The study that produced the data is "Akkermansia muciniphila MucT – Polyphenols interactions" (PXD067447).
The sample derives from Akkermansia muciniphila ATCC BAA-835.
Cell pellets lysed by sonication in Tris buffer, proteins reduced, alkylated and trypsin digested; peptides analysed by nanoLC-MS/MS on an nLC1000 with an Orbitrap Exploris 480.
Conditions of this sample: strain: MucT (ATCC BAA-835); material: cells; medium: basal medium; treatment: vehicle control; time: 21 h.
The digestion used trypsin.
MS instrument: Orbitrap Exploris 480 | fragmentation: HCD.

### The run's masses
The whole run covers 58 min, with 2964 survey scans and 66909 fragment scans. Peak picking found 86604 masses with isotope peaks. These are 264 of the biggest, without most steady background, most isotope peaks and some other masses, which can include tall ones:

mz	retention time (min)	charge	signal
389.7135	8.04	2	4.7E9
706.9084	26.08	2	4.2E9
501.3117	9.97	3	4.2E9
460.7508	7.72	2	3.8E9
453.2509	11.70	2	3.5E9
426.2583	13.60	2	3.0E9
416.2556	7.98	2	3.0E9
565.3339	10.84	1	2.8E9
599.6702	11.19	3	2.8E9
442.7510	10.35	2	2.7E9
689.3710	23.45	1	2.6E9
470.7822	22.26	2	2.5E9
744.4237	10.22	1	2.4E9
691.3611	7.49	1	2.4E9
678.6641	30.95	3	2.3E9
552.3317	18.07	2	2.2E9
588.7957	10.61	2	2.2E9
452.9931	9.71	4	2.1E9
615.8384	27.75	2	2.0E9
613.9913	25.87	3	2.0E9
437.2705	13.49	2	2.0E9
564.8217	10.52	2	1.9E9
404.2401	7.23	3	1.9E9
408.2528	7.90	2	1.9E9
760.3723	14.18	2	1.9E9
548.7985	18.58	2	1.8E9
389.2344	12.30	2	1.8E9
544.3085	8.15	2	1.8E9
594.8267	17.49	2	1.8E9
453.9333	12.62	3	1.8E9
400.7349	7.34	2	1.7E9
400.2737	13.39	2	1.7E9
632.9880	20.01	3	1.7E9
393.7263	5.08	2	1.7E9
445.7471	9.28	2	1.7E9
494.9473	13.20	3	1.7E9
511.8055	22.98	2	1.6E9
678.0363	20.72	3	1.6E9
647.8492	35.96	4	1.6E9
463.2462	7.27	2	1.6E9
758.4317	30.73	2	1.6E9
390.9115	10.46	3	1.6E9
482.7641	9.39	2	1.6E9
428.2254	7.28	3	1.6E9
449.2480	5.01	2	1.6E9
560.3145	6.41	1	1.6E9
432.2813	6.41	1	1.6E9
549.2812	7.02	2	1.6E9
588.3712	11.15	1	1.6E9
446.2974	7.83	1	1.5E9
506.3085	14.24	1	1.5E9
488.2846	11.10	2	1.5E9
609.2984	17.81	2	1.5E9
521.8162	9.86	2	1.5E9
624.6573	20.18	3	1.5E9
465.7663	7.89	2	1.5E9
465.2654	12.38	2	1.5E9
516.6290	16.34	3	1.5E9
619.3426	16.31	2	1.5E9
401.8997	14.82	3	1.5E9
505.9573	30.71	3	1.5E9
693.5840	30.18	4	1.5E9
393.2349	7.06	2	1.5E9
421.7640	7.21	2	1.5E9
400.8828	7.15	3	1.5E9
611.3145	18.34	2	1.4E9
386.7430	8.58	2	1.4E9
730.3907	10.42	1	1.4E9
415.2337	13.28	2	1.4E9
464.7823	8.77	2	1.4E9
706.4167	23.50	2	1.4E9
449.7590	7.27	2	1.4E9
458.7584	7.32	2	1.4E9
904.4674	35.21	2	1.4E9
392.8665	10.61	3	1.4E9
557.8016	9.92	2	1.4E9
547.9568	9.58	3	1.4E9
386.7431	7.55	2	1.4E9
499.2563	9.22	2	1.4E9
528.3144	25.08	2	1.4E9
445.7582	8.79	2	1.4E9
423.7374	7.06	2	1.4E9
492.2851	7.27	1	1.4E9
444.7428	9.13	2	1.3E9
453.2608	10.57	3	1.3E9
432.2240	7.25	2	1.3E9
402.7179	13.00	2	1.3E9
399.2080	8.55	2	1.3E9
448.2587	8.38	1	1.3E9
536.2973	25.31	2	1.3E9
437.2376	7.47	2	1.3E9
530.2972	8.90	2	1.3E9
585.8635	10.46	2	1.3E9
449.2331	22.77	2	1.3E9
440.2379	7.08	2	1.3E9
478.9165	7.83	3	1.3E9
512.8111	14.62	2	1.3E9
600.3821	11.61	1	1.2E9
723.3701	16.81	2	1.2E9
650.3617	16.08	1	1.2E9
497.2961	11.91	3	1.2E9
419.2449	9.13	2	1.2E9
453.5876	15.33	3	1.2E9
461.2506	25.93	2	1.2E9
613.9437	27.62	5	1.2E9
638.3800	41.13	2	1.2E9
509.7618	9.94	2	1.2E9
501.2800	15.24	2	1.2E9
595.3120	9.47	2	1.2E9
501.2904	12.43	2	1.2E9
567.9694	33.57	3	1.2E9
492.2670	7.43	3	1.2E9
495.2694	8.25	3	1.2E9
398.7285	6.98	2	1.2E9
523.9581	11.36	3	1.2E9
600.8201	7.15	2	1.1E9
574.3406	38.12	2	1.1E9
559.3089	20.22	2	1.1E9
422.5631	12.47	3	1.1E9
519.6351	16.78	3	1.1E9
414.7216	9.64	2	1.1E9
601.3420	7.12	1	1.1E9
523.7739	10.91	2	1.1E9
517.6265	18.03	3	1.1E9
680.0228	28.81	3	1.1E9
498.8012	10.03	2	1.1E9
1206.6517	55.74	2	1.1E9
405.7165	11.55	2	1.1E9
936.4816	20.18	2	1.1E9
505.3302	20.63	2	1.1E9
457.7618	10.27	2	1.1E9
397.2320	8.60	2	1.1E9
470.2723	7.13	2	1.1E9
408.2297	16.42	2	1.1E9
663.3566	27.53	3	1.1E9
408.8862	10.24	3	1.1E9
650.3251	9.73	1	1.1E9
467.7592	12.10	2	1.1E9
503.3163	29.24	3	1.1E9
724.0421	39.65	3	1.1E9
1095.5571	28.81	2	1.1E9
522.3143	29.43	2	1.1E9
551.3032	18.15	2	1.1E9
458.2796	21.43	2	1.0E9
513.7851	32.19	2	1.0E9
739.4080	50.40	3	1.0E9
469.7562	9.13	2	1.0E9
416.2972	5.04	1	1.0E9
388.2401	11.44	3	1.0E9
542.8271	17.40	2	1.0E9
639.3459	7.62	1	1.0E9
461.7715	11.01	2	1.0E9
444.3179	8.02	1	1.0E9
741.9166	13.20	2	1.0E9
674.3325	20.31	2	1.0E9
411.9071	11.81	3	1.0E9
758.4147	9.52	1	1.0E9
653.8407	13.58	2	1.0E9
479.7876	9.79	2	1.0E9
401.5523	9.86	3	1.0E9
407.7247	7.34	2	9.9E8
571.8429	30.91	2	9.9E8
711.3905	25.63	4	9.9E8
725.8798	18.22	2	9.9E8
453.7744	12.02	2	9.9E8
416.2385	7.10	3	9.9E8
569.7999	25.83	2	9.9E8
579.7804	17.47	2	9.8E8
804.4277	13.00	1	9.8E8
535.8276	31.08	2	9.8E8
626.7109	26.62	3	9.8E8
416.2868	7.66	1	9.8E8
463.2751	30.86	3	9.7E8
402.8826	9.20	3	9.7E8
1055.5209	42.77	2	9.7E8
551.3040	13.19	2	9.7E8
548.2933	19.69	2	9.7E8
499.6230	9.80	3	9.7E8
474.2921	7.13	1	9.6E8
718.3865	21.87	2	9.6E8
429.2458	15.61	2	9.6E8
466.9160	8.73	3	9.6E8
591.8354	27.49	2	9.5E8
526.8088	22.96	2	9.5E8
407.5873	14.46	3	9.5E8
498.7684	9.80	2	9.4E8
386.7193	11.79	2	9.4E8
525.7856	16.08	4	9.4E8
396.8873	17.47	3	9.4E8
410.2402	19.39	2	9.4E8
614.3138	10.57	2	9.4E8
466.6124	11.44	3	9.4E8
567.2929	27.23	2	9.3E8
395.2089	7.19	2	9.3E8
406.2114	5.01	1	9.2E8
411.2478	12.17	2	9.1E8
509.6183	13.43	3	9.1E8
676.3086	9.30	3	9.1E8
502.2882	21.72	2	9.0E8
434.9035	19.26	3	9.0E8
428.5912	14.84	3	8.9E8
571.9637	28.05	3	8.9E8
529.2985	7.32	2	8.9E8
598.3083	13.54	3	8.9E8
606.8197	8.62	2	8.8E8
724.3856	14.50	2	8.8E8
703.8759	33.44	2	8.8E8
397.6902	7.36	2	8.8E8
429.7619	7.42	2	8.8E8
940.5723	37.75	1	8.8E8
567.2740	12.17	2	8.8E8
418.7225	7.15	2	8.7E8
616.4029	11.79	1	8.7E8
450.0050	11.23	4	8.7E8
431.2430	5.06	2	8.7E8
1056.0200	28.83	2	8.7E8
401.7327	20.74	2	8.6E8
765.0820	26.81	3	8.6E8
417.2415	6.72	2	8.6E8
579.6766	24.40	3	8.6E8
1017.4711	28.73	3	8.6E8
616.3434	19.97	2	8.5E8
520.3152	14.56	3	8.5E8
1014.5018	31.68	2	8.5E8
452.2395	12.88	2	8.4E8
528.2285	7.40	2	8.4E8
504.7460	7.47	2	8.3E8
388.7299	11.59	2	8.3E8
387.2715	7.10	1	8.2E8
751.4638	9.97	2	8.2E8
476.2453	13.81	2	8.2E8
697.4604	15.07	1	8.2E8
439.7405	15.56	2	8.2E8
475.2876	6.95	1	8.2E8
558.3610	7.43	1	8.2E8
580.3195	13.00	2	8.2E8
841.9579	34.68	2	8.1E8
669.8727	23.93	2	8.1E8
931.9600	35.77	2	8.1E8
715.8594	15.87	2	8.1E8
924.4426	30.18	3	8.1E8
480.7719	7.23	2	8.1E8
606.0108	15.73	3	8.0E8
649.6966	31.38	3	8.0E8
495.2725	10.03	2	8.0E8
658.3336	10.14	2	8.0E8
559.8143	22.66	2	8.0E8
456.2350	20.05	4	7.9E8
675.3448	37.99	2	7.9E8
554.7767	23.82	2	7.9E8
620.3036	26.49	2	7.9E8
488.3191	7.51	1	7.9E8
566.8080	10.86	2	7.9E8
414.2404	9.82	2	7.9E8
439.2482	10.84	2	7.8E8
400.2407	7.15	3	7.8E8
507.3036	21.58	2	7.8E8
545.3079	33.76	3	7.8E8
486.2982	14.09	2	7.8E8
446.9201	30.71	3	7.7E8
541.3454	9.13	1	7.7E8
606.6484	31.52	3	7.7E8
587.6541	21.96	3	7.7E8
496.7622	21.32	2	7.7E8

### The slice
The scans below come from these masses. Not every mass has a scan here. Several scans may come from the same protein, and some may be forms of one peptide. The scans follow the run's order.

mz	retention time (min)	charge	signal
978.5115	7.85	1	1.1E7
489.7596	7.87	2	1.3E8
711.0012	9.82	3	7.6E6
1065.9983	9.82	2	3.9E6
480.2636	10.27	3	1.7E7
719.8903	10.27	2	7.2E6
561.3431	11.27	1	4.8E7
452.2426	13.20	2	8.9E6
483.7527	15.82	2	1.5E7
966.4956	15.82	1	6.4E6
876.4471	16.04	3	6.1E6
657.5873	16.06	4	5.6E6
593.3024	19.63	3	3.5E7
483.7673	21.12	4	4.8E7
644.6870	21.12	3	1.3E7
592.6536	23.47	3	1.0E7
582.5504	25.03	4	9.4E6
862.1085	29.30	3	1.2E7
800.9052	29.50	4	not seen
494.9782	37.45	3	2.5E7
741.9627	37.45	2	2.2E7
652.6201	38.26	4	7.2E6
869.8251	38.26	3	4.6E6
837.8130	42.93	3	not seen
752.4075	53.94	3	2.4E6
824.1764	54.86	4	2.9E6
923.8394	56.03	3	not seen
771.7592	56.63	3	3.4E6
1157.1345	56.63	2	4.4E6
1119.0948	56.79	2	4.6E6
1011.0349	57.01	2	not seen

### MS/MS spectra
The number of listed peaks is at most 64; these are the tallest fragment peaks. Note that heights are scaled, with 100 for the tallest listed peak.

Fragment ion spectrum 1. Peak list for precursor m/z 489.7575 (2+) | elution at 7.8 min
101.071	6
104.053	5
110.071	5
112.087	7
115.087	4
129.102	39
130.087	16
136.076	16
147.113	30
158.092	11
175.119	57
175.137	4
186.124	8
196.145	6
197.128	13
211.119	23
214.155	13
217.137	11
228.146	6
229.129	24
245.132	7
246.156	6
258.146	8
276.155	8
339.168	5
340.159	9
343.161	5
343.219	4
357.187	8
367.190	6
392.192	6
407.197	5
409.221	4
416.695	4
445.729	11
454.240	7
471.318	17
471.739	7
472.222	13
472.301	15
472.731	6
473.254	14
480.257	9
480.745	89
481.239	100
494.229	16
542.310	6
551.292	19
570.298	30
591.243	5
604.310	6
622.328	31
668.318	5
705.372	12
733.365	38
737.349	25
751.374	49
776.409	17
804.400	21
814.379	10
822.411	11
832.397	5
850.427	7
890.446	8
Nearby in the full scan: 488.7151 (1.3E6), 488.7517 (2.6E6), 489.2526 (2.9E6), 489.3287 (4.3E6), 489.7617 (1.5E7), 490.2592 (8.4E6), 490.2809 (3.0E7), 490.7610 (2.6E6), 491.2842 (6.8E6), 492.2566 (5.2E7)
Peak assignments: 175.119 [y1], 246.156 [y2], 409.221 [y3], 480.257 [y4], 551.292 [y5], 276.155 [y5++], 622.328 [y6], 751.374 [y7], 454.240 [y8++], 228.146 [b2], 357.187 [b3], 570.298 [b6], 733.365 [b7], 367.190 [b7++], 804.400 [b8], 158.092 [y1-NH3], 229.129 [y2-NH3], 392.192 [y3-NH3], 890.446 [y8-NH3], 445.729 [y8-NH3++], 211.119 [b2-NH3], 340.159 [b3-NH3], 705.372 [a7], 776.409 [a8], 343.161 [int EAAA], 112.087 [imm(R-NH3)], 136.076 [imm(Y)]
Suggested sequence: AREAAAYAR
Probability correct: 90%
Not ruled out: none
From: TPR repeat-containing protein (Amuc_0466, B2UNJ2)

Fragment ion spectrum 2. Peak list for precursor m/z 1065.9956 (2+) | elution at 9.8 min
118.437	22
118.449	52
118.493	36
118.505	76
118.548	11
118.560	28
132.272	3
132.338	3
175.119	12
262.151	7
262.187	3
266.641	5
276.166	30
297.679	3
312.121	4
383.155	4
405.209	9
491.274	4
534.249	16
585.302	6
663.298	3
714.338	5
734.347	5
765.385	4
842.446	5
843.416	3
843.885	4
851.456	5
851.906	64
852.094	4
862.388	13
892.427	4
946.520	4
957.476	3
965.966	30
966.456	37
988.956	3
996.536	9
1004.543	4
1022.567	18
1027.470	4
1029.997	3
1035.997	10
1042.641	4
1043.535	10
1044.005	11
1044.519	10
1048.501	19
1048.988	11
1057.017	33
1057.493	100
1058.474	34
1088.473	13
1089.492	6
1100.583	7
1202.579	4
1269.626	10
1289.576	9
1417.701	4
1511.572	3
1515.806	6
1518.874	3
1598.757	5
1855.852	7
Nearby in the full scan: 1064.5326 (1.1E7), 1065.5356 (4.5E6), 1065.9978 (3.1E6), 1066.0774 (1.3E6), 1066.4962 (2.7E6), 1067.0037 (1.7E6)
Peak assignments: 175.119 [y1], 276.166 [y2], 405.209 [y3], 534.249 [y4], 663.298 [y5], 862.388 [y7], 1088.473 [y9], 1289.576 [y11], 851.906 [y14++], 965.966 [y16++], 585.302 [b5], 714.338 [b6], 842.446 [b7], 1269.626 [b11], 1855.852 [b16], 1057.493 [parent-NH3++]
Suggested sequence: AEIDREKSNPEQAEEETR
Probability correct: 99%
Not ruled out: none
From: TPR repeat-containing protein (Amuc_0466, B2UNJ2)

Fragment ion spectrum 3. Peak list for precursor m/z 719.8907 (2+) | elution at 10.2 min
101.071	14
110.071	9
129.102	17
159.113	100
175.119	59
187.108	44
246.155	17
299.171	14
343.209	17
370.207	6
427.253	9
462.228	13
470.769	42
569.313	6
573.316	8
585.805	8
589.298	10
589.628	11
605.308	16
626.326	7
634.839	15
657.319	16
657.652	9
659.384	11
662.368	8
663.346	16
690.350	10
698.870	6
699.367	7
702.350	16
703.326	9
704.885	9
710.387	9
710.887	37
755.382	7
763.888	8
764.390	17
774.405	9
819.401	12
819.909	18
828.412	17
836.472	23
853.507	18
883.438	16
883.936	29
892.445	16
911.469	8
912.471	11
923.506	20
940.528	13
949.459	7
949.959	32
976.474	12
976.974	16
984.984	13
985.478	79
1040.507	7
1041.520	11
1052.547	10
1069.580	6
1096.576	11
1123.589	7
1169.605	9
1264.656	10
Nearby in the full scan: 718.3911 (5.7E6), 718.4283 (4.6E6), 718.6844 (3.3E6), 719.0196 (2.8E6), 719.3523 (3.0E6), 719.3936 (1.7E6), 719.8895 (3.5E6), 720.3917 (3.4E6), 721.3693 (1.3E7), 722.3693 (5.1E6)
Peak assignments: 175.119 [y1], 246.155 [y2], 343.209 [y3], 853.507 [y8], 427.253 [y8++], 940.528 [y9], 470.769 [y9++], 1069.580 [y10], 634.839 [y12++], 663.346 [y13++], 299.171 [b3], 370.207 [b4], 1096.576 [b11], 1264.656 [b13], 569.313 [y5-NH3], 836.472 [y8-NH3], 923.506 [y9-NH3], 1052.547 [y10-NH3], 1123.589 [y11-NH3], 626.326 [y12-NH3++], 710.887 [parent-H2O++], 101.071 [imm(Q)]
Suggested sequence: LGQAESPAVSRPAR
Probability correct: 99%
Not ruled out: none
From: TPR repeat-containing protein (Amuc_0466, B2UNJ2)
Apparently also in the isolation window: SVADQQEEVKEHDQKIDR [z=3] - 187.108 [b2], 659.384 [y5], 774.405 [y6], 911.469 [y7], 1040.507 [y8]

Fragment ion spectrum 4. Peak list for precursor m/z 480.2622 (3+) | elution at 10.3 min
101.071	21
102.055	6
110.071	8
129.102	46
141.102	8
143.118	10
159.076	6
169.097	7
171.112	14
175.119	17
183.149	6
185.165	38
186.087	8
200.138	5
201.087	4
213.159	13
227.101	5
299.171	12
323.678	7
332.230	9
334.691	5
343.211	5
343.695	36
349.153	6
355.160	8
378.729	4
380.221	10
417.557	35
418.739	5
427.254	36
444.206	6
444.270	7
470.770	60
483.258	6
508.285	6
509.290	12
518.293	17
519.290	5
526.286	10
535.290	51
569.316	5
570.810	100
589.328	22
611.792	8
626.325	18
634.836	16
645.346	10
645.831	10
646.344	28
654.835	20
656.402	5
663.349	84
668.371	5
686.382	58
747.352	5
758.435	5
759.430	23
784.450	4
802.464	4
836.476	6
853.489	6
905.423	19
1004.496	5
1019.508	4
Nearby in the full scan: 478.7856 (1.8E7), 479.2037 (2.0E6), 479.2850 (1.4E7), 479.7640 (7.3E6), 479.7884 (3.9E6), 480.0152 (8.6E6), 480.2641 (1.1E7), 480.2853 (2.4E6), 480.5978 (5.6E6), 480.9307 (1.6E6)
Same neutral mass as scan 3, at another charge and at about the same time. Shared peaks include that scan's b3, y1, y3, y8++, y9++, y12++ and y13++.
Peak assignments: 175.119 [y1], 343.211 [y3], 378.729 [y7++], 427.254 [y8++], 470.770 [y9++], 535.290 [y10++], 570.810 [y11++], 634.836 [y12++], 663.349 [y13++], 171.112 [b2], 299.171 [b3], 569.316 [y5-NH3], 836.476 [y8-NH3], 418.739 [y8-NH3++], 526.286 [y10-H2O++], 626.325 [y12-NH3++], 654.835 [y13-NH3++], 143.118 [a2], 141.102 [int PA-CO], 169.097 [int PA], 186.087 [int GQ], 201.087 [int AE], 101.071 [imm(Q)], 102.055 [imm(E)]
Suggested sequence: LGQAESPAVSRPAR
Probability correct: 99%
Not ruled out: none
From: TPR repeat-containing protein (Amuc_0466, B2UNJ2)
Apparently also in the isolation window: IVASTTTKGEEIPAGEKGK [z=4] - 213.159 [b2], 332.230 [y3], 518.293 [y5], 589.328 [y6], 686.382 [y7], 802.464 [b8]

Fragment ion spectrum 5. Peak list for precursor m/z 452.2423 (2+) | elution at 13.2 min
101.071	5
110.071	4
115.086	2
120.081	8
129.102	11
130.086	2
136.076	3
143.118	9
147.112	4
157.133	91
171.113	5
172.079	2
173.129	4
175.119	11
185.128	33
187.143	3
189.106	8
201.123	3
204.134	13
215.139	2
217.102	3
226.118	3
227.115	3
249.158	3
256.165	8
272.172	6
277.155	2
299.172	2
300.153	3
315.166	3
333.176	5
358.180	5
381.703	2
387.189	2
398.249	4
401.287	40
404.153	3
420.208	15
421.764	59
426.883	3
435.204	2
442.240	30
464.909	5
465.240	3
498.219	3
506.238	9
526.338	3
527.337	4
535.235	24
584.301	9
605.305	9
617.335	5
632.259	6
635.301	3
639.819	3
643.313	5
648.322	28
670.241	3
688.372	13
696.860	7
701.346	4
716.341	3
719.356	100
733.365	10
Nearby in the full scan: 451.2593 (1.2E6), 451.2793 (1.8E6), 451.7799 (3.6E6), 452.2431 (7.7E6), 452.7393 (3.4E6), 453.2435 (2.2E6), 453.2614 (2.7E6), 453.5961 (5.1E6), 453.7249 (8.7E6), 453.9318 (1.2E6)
Peak assignments: 147.112 [y1], 204.134 [y2], 333.176 [y3], 420.208 [y4], 535.235 [y5], 648.322 [y6], 719.356 [y7], 185.128 [b2], 256.165 [b3], 129.102 [y1-H2O], 130.086 [y1-NH3], 315.166 [y3-H2O], 701.346 [y7-H2O], 157.133 [a2], 300.153 [int ALD], 387.189 [int ALDS]
Suggested sequence: AIALDSEGK
Probability correct: 99%
Not ruled out: none
From: TPR repeat-containing protein (Amuc_0466, B2UNJ2)
Apparently also in the isolation window: AVQVAMER [z=2] - 171.113 [b2], 175.119 [y1], 299.172 [b3], 435.204 [y3], 506.238 [y4], 605.305 [y5], 733.365 [y6]

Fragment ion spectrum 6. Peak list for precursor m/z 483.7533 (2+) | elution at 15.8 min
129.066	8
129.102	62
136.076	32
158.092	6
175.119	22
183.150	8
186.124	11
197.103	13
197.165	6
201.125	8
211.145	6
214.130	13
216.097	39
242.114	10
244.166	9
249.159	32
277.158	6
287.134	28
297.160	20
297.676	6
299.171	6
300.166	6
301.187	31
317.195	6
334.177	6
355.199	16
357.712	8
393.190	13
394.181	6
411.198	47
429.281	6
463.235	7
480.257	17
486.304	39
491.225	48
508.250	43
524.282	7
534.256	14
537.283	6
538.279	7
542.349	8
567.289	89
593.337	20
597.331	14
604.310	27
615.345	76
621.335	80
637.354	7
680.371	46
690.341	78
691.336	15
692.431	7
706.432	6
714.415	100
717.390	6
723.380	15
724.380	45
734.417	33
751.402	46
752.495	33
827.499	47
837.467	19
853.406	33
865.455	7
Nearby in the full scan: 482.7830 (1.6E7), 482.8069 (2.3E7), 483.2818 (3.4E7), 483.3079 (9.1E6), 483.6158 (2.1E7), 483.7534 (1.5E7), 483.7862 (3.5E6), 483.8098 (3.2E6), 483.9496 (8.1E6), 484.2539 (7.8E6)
Peak assignments: 175.119 [y1], 317.195 [y3], 480.257 [y4], 567.289 [y5], 680.371 [y6], 751.402 [y7], 865.455 [y8], 216.097 [b2], 287.134 [b3], 158.092 [y1-NH3], 300.166 [y3-NH3], 463.235 [y4-NH3], 299.171 [int NAL], 136.076 [imm(Y)]
Suggested sequence: TNALSYAAR
Probability correct: 99%
Not ruled out: none
From: Lipopolysaccharide-assembly (Amuc_0609, B2UPG9)

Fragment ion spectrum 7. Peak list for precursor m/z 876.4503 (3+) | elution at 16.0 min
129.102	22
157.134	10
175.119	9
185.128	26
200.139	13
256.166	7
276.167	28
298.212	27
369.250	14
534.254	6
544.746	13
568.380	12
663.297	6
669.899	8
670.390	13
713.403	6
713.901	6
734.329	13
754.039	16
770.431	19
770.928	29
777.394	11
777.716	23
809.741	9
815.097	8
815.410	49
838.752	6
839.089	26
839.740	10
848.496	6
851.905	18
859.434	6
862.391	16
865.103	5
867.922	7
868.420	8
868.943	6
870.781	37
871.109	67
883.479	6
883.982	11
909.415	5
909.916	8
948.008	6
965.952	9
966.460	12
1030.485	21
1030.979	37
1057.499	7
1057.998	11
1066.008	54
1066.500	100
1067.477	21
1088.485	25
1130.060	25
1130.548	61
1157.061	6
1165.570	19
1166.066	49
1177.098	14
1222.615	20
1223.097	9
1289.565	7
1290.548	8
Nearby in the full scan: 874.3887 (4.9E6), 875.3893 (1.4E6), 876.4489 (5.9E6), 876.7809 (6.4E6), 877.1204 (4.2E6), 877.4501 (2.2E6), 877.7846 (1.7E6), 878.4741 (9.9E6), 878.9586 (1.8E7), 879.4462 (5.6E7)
Relative to scan 2, the neutral mass is about 496.35 Da heavier. Recurring here: scan 2's y2, y4, y5, y7, y9, y11, y14++ and y16++.
Peak assignments: 175.119 [y1], 276.167 [y2], 534.254 [y4], 663.297 [y5], 734.329 [y6], 862.391 [y7], 1088.485 [y9], 544.746 [y9++], 1289.565 [y11], 851.905 [y14++], 909.415 [y15++], 965.952 [y16++], 1030.485 [y17++], 1066.008 [y18++], 1130.060 [y19++], 1165.570 [y20++], 838.752 [y22+++], 185.128 [b2], 298.212 [b3], 369.250 [b4], 568.380 [b6], 669.899 [b12++], 713.403 [b13++], 770.431 [b14++], 883.479 [b16++], 1057.499 [y18-NH3++], 1157.061 [y20-NH3++], 157.134 [a2], 870.781 [parent-NH3+++], 256.166 [int ALA], 713.901 [b13++ isotope], 770.928 [b14++ isotope], 871.109 [parent-NH3+++ isotope], 883.982 [b16++ isotope], 909.916 [y15++ isotope], 966.460 [y16++ isotope], 1030.979 [y17++ isotope], 1057.998 [y18-NH3++ isotope], 1166.066 [y20++ isotope]
Suggested sequence: LALAKAEIDREKSNPEQAEEETR
Probability correct: 99%
Not ruled out: none
From: TPR repeat-containing protein (Amuc_0466, B2UNJ2)

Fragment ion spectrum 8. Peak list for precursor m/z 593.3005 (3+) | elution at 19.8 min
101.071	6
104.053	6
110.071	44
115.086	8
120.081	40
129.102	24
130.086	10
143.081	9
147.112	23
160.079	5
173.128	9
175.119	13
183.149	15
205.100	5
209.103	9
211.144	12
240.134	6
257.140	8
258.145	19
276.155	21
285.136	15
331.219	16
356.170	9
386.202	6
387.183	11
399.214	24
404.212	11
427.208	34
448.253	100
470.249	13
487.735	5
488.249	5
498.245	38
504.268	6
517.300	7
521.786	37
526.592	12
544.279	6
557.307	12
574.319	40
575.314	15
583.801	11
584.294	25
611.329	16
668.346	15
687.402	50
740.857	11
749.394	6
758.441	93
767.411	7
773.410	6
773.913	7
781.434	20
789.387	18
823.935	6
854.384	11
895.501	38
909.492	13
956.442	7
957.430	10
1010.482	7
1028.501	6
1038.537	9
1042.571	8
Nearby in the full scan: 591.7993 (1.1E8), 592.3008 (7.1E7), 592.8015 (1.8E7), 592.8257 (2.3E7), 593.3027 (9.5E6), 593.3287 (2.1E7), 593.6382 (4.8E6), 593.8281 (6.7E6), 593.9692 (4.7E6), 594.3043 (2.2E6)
Peak assignments: -
Suggested sequence: no confident match
Some peaks fit a peptide that may have been co-isolated: AAFHALGLQEK [z=2] - 143.081 [b2], 147.112 [y1], 276.155 [y2], 404.212 [y3], 427.208 [b4], 498.245 [b5], 517.300 [y4], 574.319 [y5], 611.329 [b6], 687.402 [y6], 758.441 [y7], 781.434 [b8], 895.501 [y8], 909.492 [b9], 1038.537 [b10], 1042.571 [y9]

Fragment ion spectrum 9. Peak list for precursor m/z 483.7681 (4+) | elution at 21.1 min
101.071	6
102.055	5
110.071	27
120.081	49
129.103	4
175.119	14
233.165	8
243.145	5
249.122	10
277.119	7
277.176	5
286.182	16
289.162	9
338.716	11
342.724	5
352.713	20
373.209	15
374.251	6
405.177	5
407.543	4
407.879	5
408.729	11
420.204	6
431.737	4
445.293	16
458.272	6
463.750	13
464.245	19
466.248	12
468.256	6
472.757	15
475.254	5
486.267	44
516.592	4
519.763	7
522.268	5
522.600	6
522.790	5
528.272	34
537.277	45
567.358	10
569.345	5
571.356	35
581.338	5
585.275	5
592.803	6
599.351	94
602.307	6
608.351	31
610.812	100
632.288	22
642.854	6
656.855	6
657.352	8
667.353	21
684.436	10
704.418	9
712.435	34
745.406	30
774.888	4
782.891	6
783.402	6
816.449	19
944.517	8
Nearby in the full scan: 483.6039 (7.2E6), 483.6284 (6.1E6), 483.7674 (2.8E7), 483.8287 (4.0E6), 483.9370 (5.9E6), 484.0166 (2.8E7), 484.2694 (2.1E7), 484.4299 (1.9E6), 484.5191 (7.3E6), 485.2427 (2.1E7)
Peak assignments: 175.119 [y1], 374.251 [y3], 608.351 [y5], 745.406 [y6], 373.209 [y6++], 816.449 [y7], 408.729 [y7++], 472.757 [y8++], 537.277 [y9++], 610.812 [y10++], 407.543 [y10+++], 667.353 [y11++], 486.267 [b4], 599.351 [b5], 712.435 [b6], 464.245 [y8-NH3++], 528.272 [y9-H2O++], 468.256 [b4-H2O], 581.338 [b5-H2O], 458.272 [a4], 571.356 [a5], 684.436 [a6], 249.122 [int FE-CO], 277.119 [int FE], 405.177 [int FEQ], 101.071 [imm(Q)], 102.055 [imm(E)], 110.071 [imm(H)], 120.081 [imm(F)], 407.879 [y10+++ isotope]
Suggested sequence: LRESILFEQAHYAAKR
Probability correct: 99%
Not ruled out: none
From: TPR repeat-containing protein (Amuc_0466, B2UNJ2)

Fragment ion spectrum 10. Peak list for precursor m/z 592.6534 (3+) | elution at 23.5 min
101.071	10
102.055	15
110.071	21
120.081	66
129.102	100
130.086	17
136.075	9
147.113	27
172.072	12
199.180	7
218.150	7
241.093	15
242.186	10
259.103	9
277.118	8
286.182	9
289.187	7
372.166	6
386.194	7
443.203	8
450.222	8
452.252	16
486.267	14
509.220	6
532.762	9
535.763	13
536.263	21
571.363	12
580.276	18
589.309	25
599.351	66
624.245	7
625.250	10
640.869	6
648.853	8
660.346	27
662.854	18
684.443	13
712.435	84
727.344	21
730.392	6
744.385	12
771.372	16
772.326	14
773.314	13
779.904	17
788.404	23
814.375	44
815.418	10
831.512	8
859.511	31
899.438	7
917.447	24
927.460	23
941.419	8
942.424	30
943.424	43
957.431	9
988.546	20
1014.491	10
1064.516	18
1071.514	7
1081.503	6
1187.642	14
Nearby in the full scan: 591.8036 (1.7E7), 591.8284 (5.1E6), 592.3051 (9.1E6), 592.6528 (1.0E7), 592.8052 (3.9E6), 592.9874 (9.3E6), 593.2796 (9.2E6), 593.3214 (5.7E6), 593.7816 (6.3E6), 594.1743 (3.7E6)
Compared with scan 9, the neutral mass is about 156.10 Da lighter. Recurring here: that scan's b4, b5 and b6. Moved by the same mass, divided by the ion's charge: that scan's y3 to 218.150 (y2 here), y5 to 452.252 (y4 here), y6 to 589.309 (y5 here), y7 to 660.346 (y6 here), y10++ to 532.762 (y9++ here).
Peak assignments: 147.113 [y1], 218.150 [y2], 289.187 [y3], 452.252 [y4], 589.309 [y5], 660.346 [y6], 788.404 [y7], 917.447 [y8], 1064.516 [y9], 532.762 [y9++], 486.267 [b4], 599.351 [b5], 712.435 [b6], 859.511 [b7], 988.546 [b8], 1187.642 [b10], 662.854 [b11++], 744.385 [b12++], 779.904 [b13++], 815.418 [b14++], 129.102 [y1-H2O], 130.086 [y1-NH3], 771.372 [y7-NH3], 386.194 [y7-NH3++], 899.438 [y8-H2O], 450.222 [y8-H2O++], 684.443 [a6], 831.512 [a7], 277.118 [int FE], 372.166 [int AHY], 443.203 [int AHYA], 101.071 [imm(Q)], 102.055 [imm(E)], 110.071 [imm(H)], 120.081 [imm(F)], 136.075 [imm(Y)]
Suggested sequence: LRESILFEQAHYAAK
Probability correct: 99%
Not ruled out: none
From: TPR repeat-containing protein (Amuc_0466, B2UNJ2)
Apparently also in the isolation window: NGSLSFGGMTSK [z=2] - 172.072 [b2], 259.103 [b3], 580.276 [y6], 727.344 [y7], 814.375 [y8], 927.460 [y9], 1014.491 [y10], 1071.514 [y11]

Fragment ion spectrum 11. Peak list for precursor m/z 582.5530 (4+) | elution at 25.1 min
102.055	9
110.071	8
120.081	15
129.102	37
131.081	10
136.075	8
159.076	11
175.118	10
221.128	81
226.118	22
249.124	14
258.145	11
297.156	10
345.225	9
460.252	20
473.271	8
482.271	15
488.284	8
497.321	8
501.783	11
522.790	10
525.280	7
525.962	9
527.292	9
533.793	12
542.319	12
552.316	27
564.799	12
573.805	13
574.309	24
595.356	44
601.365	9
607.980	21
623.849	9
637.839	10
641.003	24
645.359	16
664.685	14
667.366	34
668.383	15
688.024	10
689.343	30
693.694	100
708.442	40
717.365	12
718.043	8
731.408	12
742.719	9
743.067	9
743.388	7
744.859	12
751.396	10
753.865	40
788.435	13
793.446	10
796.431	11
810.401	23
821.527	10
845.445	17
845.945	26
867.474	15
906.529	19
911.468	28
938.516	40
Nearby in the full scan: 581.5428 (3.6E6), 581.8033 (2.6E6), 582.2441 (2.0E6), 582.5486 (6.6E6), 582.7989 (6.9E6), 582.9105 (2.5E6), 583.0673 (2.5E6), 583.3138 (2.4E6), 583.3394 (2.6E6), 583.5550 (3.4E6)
Peak assignments: 175.118 [y1], 345.225 [y3], 460.252 [y4], 542.319 [y9++], 623.849 [y10++], 667.366 [y11++], 731.408 [y12++], 788.435 [y13++], 525.962 [y13+++], 845.945 [y14++], 911.468 [y15++], 607.980 [y15+++], 641.003 [y16+++], 664.685 [y17+++], 693.694 [y18+++], 742.719 [y19+++], 249.124 [b2], 221.128 [a2], 131.081 [int SA-CO], 159.076 [int SA], 258.145 [int EK], 102.055 [imm(E)], 120.081 [imm(F)], 136.075 [imm(Y)]
Suggested sequence: TFSAVMDNKSYPEKIRDLGR
Probability correct: 99%
Not ruled out: none
From: TPR repeat-containing protein (Amuc_0466, B2UNJ2)
Apparently also in the isolation window: PRDIIILECTEAKAEGKPTSR [z=4] - 482.271 [b4], 595.356 [b5], 708.442 [b6], 821.527 [b7], 845.445 [y8]

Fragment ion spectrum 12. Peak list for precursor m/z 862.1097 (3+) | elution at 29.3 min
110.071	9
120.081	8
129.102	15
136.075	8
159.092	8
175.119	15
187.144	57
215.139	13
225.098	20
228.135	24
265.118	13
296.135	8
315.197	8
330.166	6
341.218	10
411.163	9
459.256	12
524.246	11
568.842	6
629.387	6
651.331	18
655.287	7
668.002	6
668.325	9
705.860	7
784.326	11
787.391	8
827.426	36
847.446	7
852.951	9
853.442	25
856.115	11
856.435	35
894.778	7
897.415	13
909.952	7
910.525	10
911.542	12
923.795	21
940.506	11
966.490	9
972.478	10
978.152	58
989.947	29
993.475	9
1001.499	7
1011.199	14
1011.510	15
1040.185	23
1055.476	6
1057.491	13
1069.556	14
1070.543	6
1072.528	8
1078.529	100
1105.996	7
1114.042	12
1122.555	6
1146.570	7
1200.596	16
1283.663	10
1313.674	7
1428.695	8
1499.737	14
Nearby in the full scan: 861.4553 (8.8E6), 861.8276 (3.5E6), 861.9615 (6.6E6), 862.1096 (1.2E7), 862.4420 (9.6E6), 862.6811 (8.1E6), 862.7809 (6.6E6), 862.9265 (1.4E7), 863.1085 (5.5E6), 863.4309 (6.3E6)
Peak assignments: 175.119 [y1], 651.331 [y10++], 1001.499 [y16++], 1122.555 [y18++], 228.135 [b2], 341.218 [b3], 1283.663 [b11], 1057.491 [y17-NH3++], 1114.042 [y18-NH3++], 856.435 [parent-NH3+++], 159.092 [imm(W)]
Suggested sequence: LNILEAESRQEWPNAIQSC(pam)RR
Probability correct: 35%
Not ruled out: none
From: TPR repeat-containing protein (Amuc_0466, B2UNJ2), if the peptide is right

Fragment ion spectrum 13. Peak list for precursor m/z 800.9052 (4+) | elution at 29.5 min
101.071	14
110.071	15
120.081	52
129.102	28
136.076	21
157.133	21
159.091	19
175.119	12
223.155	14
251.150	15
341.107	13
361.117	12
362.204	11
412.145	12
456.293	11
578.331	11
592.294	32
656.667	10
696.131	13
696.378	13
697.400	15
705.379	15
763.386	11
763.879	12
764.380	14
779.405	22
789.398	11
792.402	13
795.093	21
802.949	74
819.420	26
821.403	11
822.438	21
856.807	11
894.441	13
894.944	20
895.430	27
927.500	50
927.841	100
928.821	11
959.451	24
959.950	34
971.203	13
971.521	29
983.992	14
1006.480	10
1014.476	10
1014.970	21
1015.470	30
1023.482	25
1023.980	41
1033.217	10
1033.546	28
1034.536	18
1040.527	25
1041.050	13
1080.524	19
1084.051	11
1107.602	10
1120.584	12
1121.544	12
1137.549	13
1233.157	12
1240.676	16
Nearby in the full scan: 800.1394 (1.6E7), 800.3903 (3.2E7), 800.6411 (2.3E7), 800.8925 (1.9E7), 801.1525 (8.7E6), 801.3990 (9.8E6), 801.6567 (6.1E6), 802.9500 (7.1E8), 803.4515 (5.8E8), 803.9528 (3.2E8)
Peak assignments: 362.204 [y3], 592.294 [y5], 705.379 [y6], 819.420 [y7], 1121.544 [y10], 697.400 [b6], 983.992 [b17++], 1040.527 [b18++], 1084.051 [b19++], 129.102 [y1-H2O], 157.133 [a2], 101.071 [imm(Q)], 110.071 [imm(H)], 120.081 [imm(F)]
Suggested sequence: ALENRLPLEASKHFQECLSSQNLTESQK
Probability correct: 90%
Not ruled out: none
From: TPR repeat-containing protein (Amuc_0466, B2UNJ2)

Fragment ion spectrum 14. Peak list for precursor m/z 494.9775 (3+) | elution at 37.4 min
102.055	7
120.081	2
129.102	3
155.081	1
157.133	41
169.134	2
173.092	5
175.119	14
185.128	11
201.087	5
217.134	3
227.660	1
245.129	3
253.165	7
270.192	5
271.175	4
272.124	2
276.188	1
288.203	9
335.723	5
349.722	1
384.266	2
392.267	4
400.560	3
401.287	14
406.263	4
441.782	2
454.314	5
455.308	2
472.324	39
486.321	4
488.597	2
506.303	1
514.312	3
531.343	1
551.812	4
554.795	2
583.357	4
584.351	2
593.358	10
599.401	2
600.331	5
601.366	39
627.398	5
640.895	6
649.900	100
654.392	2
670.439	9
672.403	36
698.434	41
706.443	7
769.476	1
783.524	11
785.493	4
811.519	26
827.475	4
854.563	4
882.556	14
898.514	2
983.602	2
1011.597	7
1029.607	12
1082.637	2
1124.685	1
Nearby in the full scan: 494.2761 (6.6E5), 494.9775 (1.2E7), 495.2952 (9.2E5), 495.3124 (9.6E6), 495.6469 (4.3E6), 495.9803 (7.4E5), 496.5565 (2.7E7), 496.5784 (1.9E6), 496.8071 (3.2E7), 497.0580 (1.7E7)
Peak assignments: 175.119 [y1], 288.203 [y2], 401.287 [y3], 472.324 [y4], 601.366 [y5], 672.403 [y6], 785.493 [y7], 1029.607 [y9], 593.358 [y10++], 649.900 [y11++], 706.443 [y12++], 185.128 [b2], 454.314 [b4], 227.660 [b4++], 276.188 [b5++], 698.434 [b6], 349.722 [b6++], 811.519 [b7], 406.263 [b7++], 882.556 [b8], 441.782 [b8++], 1011.597 [b9], 506.303 [b9++], 1082.637 [b10], 270.192 [y2-H2O], 271.175 [y2-NH3], 583.357 [y5-H2O], 654.392 [y6-H2O], 640.895 [y11-H2O++], 157.133 [a2], 670.439 [a6], 783.524 [a7], 854.563 [a8], 983.602 [a9], 173.092 [int AE-CO], 201.087 [int AE], 217.134 [int PF-CO], 245.129 [int PF], 272.124 [int AEA], 514.312 [int IRPF], 102.055 [imm(E)], 120.081 [imm(F)]
Suggested sequence: AIIRPFLAEALIR
Probability correct: 99%
Not ruled out: none
From: TPR repeat-containing protein (Amuc_0466, B2UNJ2)

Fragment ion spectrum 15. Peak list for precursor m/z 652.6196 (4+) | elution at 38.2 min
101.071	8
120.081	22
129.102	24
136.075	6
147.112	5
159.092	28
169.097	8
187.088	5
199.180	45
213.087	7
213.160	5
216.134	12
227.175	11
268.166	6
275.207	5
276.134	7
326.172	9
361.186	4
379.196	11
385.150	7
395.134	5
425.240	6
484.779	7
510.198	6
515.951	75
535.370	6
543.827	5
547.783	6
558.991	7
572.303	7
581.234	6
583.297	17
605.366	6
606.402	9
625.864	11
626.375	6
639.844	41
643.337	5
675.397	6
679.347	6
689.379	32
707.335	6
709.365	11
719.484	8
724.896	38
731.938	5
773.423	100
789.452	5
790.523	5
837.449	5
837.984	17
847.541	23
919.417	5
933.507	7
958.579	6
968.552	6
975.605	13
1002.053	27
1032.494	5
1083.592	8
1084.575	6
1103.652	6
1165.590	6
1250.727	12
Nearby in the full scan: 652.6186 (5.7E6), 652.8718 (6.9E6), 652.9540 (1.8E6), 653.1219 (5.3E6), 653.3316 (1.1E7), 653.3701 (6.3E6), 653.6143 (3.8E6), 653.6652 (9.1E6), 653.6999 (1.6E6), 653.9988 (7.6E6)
Peak assignments: 147.112 [y1], 275.207 [y2], 535.370 [y4], 606.402 [y5], 719.484 [y6], 790.523 [y7], 847.541 [y8], 975.605 [y9], 1103.652 [y10], 1250.727 [y11], 625.864 [y11++], 675.397 [y12++], 731.938 [y13++], 789.452 [y14++], 837.984 [y15++], 558.991 [y15+++], 1002.053 [y19++], 1083.592 [y20++], 227.175 [b2], 605.366 [b5], 933.507 [b9], 129.102 [y1-H2O], 958.579 [y9-NH3], 543.827 [y10-NH3++], 199.180 [a2], 326.172 [int PDL], 361.186 [int SKY-H2O], 379.196 [int SKY], 425.240 [int PDLV], 101.071 [imm(Q)], 120.081 [imm(F)], 136.075 [imm(Y)]
Suggested sequence: LISKYPGSSPDLVFQQGALAFLKK
Probability correct: 99%
Not ruled out: none
From: TPR repeat-containing protein (Amuc_0466, B2UNJ2)

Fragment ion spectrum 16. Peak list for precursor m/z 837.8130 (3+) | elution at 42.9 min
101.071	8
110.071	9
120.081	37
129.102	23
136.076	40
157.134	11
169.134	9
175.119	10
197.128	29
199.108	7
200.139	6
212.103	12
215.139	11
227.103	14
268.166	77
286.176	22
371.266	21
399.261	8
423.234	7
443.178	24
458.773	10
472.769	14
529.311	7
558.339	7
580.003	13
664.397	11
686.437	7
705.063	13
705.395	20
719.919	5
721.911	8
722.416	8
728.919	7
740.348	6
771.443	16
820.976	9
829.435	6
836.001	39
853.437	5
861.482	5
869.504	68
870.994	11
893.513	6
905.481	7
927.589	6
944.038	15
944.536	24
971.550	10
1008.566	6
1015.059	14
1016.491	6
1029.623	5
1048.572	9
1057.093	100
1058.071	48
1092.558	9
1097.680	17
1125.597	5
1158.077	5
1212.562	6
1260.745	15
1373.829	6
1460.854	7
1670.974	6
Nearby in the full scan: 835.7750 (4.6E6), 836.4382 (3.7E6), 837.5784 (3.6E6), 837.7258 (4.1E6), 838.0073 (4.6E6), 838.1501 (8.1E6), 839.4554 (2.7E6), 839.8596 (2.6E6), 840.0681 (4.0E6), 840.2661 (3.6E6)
Peak assignments: 175.119 [y1], 558.339 [y5], 686.437 [y6], 1097.680 [y10], 1260.745 [y11], 1373.829 [y12], 1460.854 [y13], 1670.974 [y15], 836.001 [y15++], 893.513 [y16++], 944.038 [y17++], 1008.566 [y18++], 1057.093 [y19++], 215.139 [b2], 286.176 [b3], 399.261 [b4], 722.416 [y13-NH3++], 1048.572 [y19-NH3++], 197.128 [b2-H2O], 268.166 [b3-H2O], 371.266 [a4], 199.108 [int PE-CO], 200.139 [int KA], 227.103 [int PE], 443.178 [int PETD], 101.071 [imm(Q)], 136.076 [imm(Y)], 944.536 [y17++ isotope]
Suggested sequence: LTAIPETDPLSLYGLQLKAQLAR
Probability correct: 99%
Not ruled out: none
From: TPR repeat-containing protein (Amuc_0466, B2UNJ2)

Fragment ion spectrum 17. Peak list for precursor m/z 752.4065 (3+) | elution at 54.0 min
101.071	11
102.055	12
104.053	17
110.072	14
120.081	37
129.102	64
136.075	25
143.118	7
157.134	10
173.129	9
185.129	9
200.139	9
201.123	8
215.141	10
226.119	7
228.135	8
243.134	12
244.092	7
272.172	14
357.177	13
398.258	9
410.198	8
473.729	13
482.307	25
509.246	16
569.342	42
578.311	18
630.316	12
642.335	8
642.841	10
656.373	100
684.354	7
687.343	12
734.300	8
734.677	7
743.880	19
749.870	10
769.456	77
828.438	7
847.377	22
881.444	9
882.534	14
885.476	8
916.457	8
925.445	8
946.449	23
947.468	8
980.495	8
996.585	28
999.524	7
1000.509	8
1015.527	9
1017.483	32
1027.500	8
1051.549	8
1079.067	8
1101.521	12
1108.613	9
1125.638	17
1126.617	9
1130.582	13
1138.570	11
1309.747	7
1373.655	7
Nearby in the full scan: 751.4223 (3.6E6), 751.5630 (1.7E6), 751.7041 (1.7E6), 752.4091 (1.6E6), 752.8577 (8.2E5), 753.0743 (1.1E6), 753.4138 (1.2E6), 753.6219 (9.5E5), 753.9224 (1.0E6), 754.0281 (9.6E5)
Peak assignments: 272.172 [y2], 482.307 [y4], 569.342 [y5], 656.373 [y6], 769.456 [y7], 882.534 [y8], 996.585 [y9], 1125.638 [y10], 1309.747 [y12], 734.300 [b7], 847.377 [b8], 946.449 [b9], 473.729 [b9++], 1017.483 [b10], 509.246 [b10++], 1130.582 [b11], 630.316 [b12++], 1373.655 [b13], 743.880 [b14++], 1108.613 [y10-NH3], 157.134 [int AL-CO], 173.129 [int LS-CO], 185.129 [int AL], 200.139 [int KA], 201.123 [int LS], 215.141 [int LE-CO], 228.135 [int NL], 243.134 [int LE], 244.092 [int DQ], 357.177 [int LEN], 101.071 [imm(Q)], 102.055 [imm(E)], 104.053 [imm(M)]
Suggested sequence: MGKADQCIVALENLLSSPLPR
Probability correct: 90%
Not ruled out: none
From: TPR repeat-containing protein (Amuc_0466, B2UNJ2)

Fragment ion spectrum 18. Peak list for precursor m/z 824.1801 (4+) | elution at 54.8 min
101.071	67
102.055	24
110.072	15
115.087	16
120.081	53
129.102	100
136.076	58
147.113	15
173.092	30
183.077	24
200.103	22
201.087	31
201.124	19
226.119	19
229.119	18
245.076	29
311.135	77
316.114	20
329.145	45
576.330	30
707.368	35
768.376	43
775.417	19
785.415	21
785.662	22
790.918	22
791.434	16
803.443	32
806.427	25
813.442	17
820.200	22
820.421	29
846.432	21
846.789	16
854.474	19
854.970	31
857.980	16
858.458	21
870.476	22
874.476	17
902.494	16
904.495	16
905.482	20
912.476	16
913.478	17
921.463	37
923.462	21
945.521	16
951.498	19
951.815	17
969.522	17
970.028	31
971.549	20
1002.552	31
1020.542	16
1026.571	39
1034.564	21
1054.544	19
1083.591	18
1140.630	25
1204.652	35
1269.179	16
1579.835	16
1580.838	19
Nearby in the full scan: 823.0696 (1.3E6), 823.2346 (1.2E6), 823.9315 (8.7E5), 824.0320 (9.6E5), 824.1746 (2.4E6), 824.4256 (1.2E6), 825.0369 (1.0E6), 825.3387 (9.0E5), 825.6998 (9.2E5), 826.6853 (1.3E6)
Peak assignments: 147.113 [y1], 576.330 [y5], 707.368 [y6], 806.427 [y7], 921.463 [y8], 1579.835 [y14], 854.474 [y15++], 969.522 [y17++], 201.087 [b2], 329.145 [b3], 129.102 [y1-H2O], 183.077 [b2-H2O], 311.135 [b3-H2O], 102.055 [a1], 173.092 [a2], 316.114 [int DEA], 101.071 [imm(Q)], 136.076 [imm(Y)], 854.970 [y15++ isotope], 970.028 [y17++ isotope], 1580.838 [y14 isotope]
Suggested sequence: EAQLDEAEGADILMVKPATLYLDVMAAMRK isolated at M+1
Probability correct: 90%
Not ruled out: none

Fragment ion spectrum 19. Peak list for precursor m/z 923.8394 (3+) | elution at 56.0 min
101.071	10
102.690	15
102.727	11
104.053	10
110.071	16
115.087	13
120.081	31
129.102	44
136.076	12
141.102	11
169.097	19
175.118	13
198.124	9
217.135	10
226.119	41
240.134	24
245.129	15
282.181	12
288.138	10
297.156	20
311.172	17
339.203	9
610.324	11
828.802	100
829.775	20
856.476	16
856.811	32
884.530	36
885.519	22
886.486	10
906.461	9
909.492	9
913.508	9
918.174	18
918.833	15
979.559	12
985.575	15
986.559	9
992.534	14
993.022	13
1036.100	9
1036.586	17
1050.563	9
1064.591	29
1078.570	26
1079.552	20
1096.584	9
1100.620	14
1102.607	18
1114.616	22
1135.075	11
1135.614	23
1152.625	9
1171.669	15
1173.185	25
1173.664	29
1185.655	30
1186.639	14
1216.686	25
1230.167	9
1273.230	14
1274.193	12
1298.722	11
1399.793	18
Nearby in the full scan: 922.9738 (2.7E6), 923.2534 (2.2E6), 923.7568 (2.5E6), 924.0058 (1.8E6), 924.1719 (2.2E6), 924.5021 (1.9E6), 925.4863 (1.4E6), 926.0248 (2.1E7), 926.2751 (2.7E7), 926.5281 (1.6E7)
Peak assignments: 175.118 [y1], 884.530 [y8], 985.575 [y9], 1114.616 [y10], 1185.655 [y11], 1298.722 [y12], 1399.793 [y13], 979.559 [y18++], 1036.100 [y19++], 1100.620 [y20++], 1171.669 [y22++], 856.476 [y24+++], 918.174 [parent-NH3+++], 282.181 [int PAL], 297.156 [int APQ], 101.071 [imm(Q)], 104.053 [imm(M)], 120.081 [imm(F)], 856.811 [y24+++ isotope]
Suggested sequence: MAPQAAELLANFITLAETPALKTQAR
Probability correct: 90%
Not ruled out: none
From: TPR repeat-containing protein (Amuc_0466, B2UNJ2)

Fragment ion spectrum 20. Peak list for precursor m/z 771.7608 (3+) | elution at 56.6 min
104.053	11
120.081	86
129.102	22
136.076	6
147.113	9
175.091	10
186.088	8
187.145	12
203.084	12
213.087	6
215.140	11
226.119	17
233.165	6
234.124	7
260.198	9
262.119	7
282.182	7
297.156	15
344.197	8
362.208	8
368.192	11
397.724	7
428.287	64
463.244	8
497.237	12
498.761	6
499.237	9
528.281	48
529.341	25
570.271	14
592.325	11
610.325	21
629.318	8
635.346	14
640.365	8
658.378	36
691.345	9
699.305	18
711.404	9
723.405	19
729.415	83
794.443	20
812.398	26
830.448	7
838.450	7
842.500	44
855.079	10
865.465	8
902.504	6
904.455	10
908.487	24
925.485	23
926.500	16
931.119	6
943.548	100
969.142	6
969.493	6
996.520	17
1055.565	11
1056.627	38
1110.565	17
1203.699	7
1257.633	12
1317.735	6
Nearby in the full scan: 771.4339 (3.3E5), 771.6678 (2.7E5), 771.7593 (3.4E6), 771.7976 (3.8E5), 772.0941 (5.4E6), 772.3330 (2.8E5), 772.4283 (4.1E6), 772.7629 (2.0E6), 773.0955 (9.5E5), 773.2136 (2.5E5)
Compared with scan 19, this peptide measures about 456.24 Da lighter. Shifted by that mass: that scan's y8 to 428.287 (y4 here), y9 to 529.341 (y5 here), y10 to 658.378 (y6 here), y11 to 729.415 (y7 here), y12 to 842.500 (y8 here).
Peak assignments: 147.113 [y1], 260.198 [y2], 428.287 [y4], 529.341 [y5], 658.378 [y6], 729.415 [y7], 842.500 [y8], 943.548 [y9], 1056.627 [y10], 1203.699 [y11], 1317.735 [y12], 203.084 [b2], 499.237 [b5], 570.271 [b6], 812.398 [b8], 925.485 [b9], 996.520 [b10], 1110.565 [b11], 1257.633 [b12], 129.102 [y1-H2O], 640.365 [y6-H2O], 711.404 [y7-H2O], 175.091 [a2], 186.088 [int AN], 187.145 [int IT-CO], 215.140 [int IT], 226.119 [int PQ], 234.124 [int NF-CO], 262.119 [int NF], 282.182 [int PAL], 297.156 [int APQ], 344.197 [int FIT-H2O], 362.208 [int FIT], 368.192 [int APQA], 497.237 [int PQAAE], 610.325 [int PQAAEL], 104.053 [imm(M)], 120.081 [imm(F)]
Suggested sequence: MAPQAAELLANFITLAETPALK
Probability correct: 90%
Not ruled out: none
From: TPR repeat-containing protein (Amuc_0466, B2UNJ2)

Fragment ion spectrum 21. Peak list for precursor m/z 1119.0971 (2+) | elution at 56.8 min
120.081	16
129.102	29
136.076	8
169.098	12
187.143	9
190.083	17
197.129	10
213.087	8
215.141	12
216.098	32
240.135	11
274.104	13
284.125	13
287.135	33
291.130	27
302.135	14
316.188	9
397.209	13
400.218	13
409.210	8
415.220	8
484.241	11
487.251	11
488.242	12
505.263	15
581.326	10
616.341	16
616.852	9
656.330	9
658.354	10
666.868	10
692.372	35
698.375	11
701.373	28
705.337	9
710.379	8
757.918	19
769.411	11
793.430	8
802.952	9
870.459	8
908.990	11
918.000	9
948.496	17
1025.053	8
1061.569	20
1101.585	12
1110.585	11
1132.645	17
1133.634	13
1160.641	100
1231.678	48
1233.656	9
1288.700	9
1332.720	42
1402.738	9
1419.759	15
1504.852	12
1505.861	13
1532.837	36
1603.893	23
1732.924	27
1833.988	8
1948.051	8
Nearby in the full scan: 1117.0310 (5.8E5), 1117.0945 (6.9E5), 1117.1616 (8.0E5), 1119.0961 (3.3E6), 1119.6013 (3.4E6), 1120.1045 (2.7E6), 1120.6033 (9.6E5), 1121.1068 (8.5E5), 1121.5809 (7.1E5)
Peak assignments: 190.083 [y2], 291.130 [y3], 505.263 [y5], 705.337 [y7], 216.098 [b2], 287.135 [b3], 400.218 [b4], 487.251 [b5], 948.496 [b9], 1061.569 [b10], 1160.641 [b11], 1231.678 [b12], 616.341 [b12++], 1332.720 [b13], 666.868 [b13++], 1419.759 [b14], 710.379 [b14++], 1532.837 [b15], 1603.893 [b16], 1732.924 [b17], 1833.988 [b18], 274.104 [y3-NH3], 488.242 [y5-NH3], 658.354 [b13-NH3++], 1402.738 [b14-NH3], 701.373 [b14-H2O++], 757.918 [b15-H2O++], 793.430 [b16-H2O++], 1132.645 [a11], 1504.852 [a15], 1110.585 [parent-NH3++], 187.143 [int TL-CO], 197.129 [int TL-H2O], 215.141 [int TL], 284.125 [int AET-H2O], 302.135 [int AET], 316.188 [int TLT], 415.220 [int IAET], 136.076 [imm(Y)], 1505.861 [a15 isotope]
Suggested sequence: TNALSYAARLVATSIAETLTNG
Probability correct: 99%
Not ruled out: none
From: Lipopolysaccharide-assembly (Amuc_0609, B2UPG9)

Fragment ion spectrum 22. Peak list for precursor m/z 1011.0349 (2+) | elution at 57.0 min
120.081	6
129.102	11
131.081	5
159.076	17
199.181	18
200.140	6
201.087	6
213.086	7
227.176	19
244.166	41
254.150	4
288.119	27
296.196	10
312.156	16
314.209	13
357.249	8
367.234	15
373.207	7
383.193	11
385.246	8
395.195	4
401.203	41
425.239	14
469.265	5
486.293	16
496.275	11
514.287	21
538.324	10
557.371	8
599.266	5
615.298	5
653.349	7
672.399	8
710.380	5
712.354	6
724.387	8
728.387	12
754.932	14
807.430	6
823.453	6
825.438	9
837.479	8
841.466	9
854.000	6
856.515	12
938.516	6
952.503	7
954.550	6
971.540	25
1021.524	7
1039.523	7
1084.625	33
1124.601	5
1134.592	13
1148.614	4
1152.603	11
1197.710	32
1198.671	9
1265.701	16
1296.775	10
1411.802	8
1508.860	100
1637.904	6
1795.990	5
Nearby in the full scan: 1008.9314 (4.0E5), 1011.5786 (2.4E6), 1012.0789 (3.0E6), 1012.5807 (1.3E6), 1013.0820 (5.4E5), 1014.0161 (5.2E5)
Peak assignments: -
Suggested sequence: no peptide assigned

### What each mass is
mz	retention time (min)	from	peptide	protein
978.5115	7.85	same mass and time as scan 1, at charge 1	AREAAAYAR	TPR repeat-containing protein (B2UNJ2)
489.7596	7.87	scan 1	AREAAAYAR	TPR repeat-containing protein (B2UNJ2)
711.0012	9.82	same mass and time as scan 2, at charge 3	AEIDREKSNPEQAEEETR	TPR repeat-containing protein (B2UNJ2)
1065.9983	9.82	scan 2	AEIDREKSNPEQAEEETR	TPR repeat-containing protein (B2UNJ2)
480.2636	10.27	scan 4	LGQAESPAVSRPAR	TPR repeat-containing protein (B2UNJ2)
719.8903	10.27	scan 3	LGQAESPAVSRPAR	TPR repeat-containing protein (B2UNJ2)
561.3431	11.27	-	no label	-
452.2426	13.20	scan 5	AIALDSEGK	TPR repeat-containing protein (B2UNJ2)
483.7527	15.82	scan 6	TNALSYAAR	Lipopolysaccharide-assembly (B2UPG9)
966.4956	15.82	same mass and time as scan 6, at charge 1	TNALSYAAR	Lipopolysaccharide-assembly (B2UPG9)
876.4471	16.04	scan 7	LALAKAEIDREKSNPEQAEEETR	TPR repeat-containing protein (B2UNJ2)
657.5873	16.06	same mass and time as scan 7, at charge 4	LALAKAEIDREKSNPEQAEEETR	TPR repeat-containing protein (B2UNJ2)
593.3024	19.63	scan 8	no label	-
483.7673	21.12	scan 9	LRESILFEQAHYAAKR	TPR repeat-containing protein (B2UNJ2)
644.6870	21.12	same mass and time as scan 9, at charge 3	LRESILFEQAHYAAKR	TPR repeat-containing protein (B2UNJ2)
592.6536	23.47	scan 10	LRESILFEQAHYAAK	TPR repeat-containing protein (B2UNJ2)
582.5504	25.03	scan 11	TFSAVMDNKSYPEKIRDLGR	TPR repeat-containing protein (B2UNJ2)
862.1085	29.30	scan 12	LNILEAESRQEWPNAIQSC(pam)RR (only a guess)	TPR repeat-containing protein (B2UNJ2), if the peptide is right
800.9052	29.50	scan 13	ALENRLPLEASKHFQECLSSQNLTESQK	TPR repeat-containing protein (B2UNJ2)
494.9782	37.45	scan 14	AIIRPFLAEALIR	TPR repeat-containing protein (B2UNJ2)
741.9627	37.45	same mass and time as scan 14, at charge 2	AIIRPFLAEALIR	TPR repeat-containing protein (B2UNJ2)
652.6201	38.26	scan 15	LISKYPGSSPDLVFQQGALAFLKK	TPR repeat-containing protein (B2UNJ2)
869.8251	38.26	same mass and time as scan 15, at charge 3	LISKYPGSSPDLVFQQGALAFLKK	TPR repeat-containing protein (B2UNJ2)
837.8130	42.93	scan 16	LTAIPETDPLSLYGLQLKAQLAR	TPR repeat-containing protein (B2UNJ2)
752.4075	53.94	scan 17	MGKADQCIVALENLLSSPLPR	TPR repeat-containing protein (B2UNJ2)
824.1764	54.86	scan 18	EAQLDEAEGADILMVKPATLYLDVMAAMRK isolated at M+1	-
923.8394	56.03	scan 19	MAPQAAELLANFITLAETPALKTQAR	TPR repeat-containing protein (B2UNJ2)
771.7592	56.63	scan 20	MAPQAAELLANFITLAETPALK	TPR repeat-containing protein (B2UNJ2)
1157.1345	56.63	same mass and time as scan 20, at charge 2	MAPQAAELLANFITLAETPALK	TPR repeat-containing protein (B2UNJ2)
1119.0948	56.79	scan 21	TNALSYAARLVATSIAETLTNG	Lipopolysaccharide-assembly (B2UPG9)
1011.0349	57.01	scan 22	no label	-

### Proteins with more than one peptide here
- Scans 1, 2, 3, 4, 5, 7, 9, 10, 11, 13, 14, 15, 16, 17, 19 and 20: 15 peptides of TPR repeat-containing protein (Amuc_0466, B2UNJ2). These scans cover residues 60-100, 141-163, 178-191, 250-292, 419-442, 496-537, 599-607, 698-718 and 845-853 of its 884 residues. Scan 12 may belong here too.
- Scans 6 and 21: 2 peptides of Lipopolysaccharide-assembly (Amuc_0609, B2UPG9). These scans cover residues 150-171 of its 171 residues.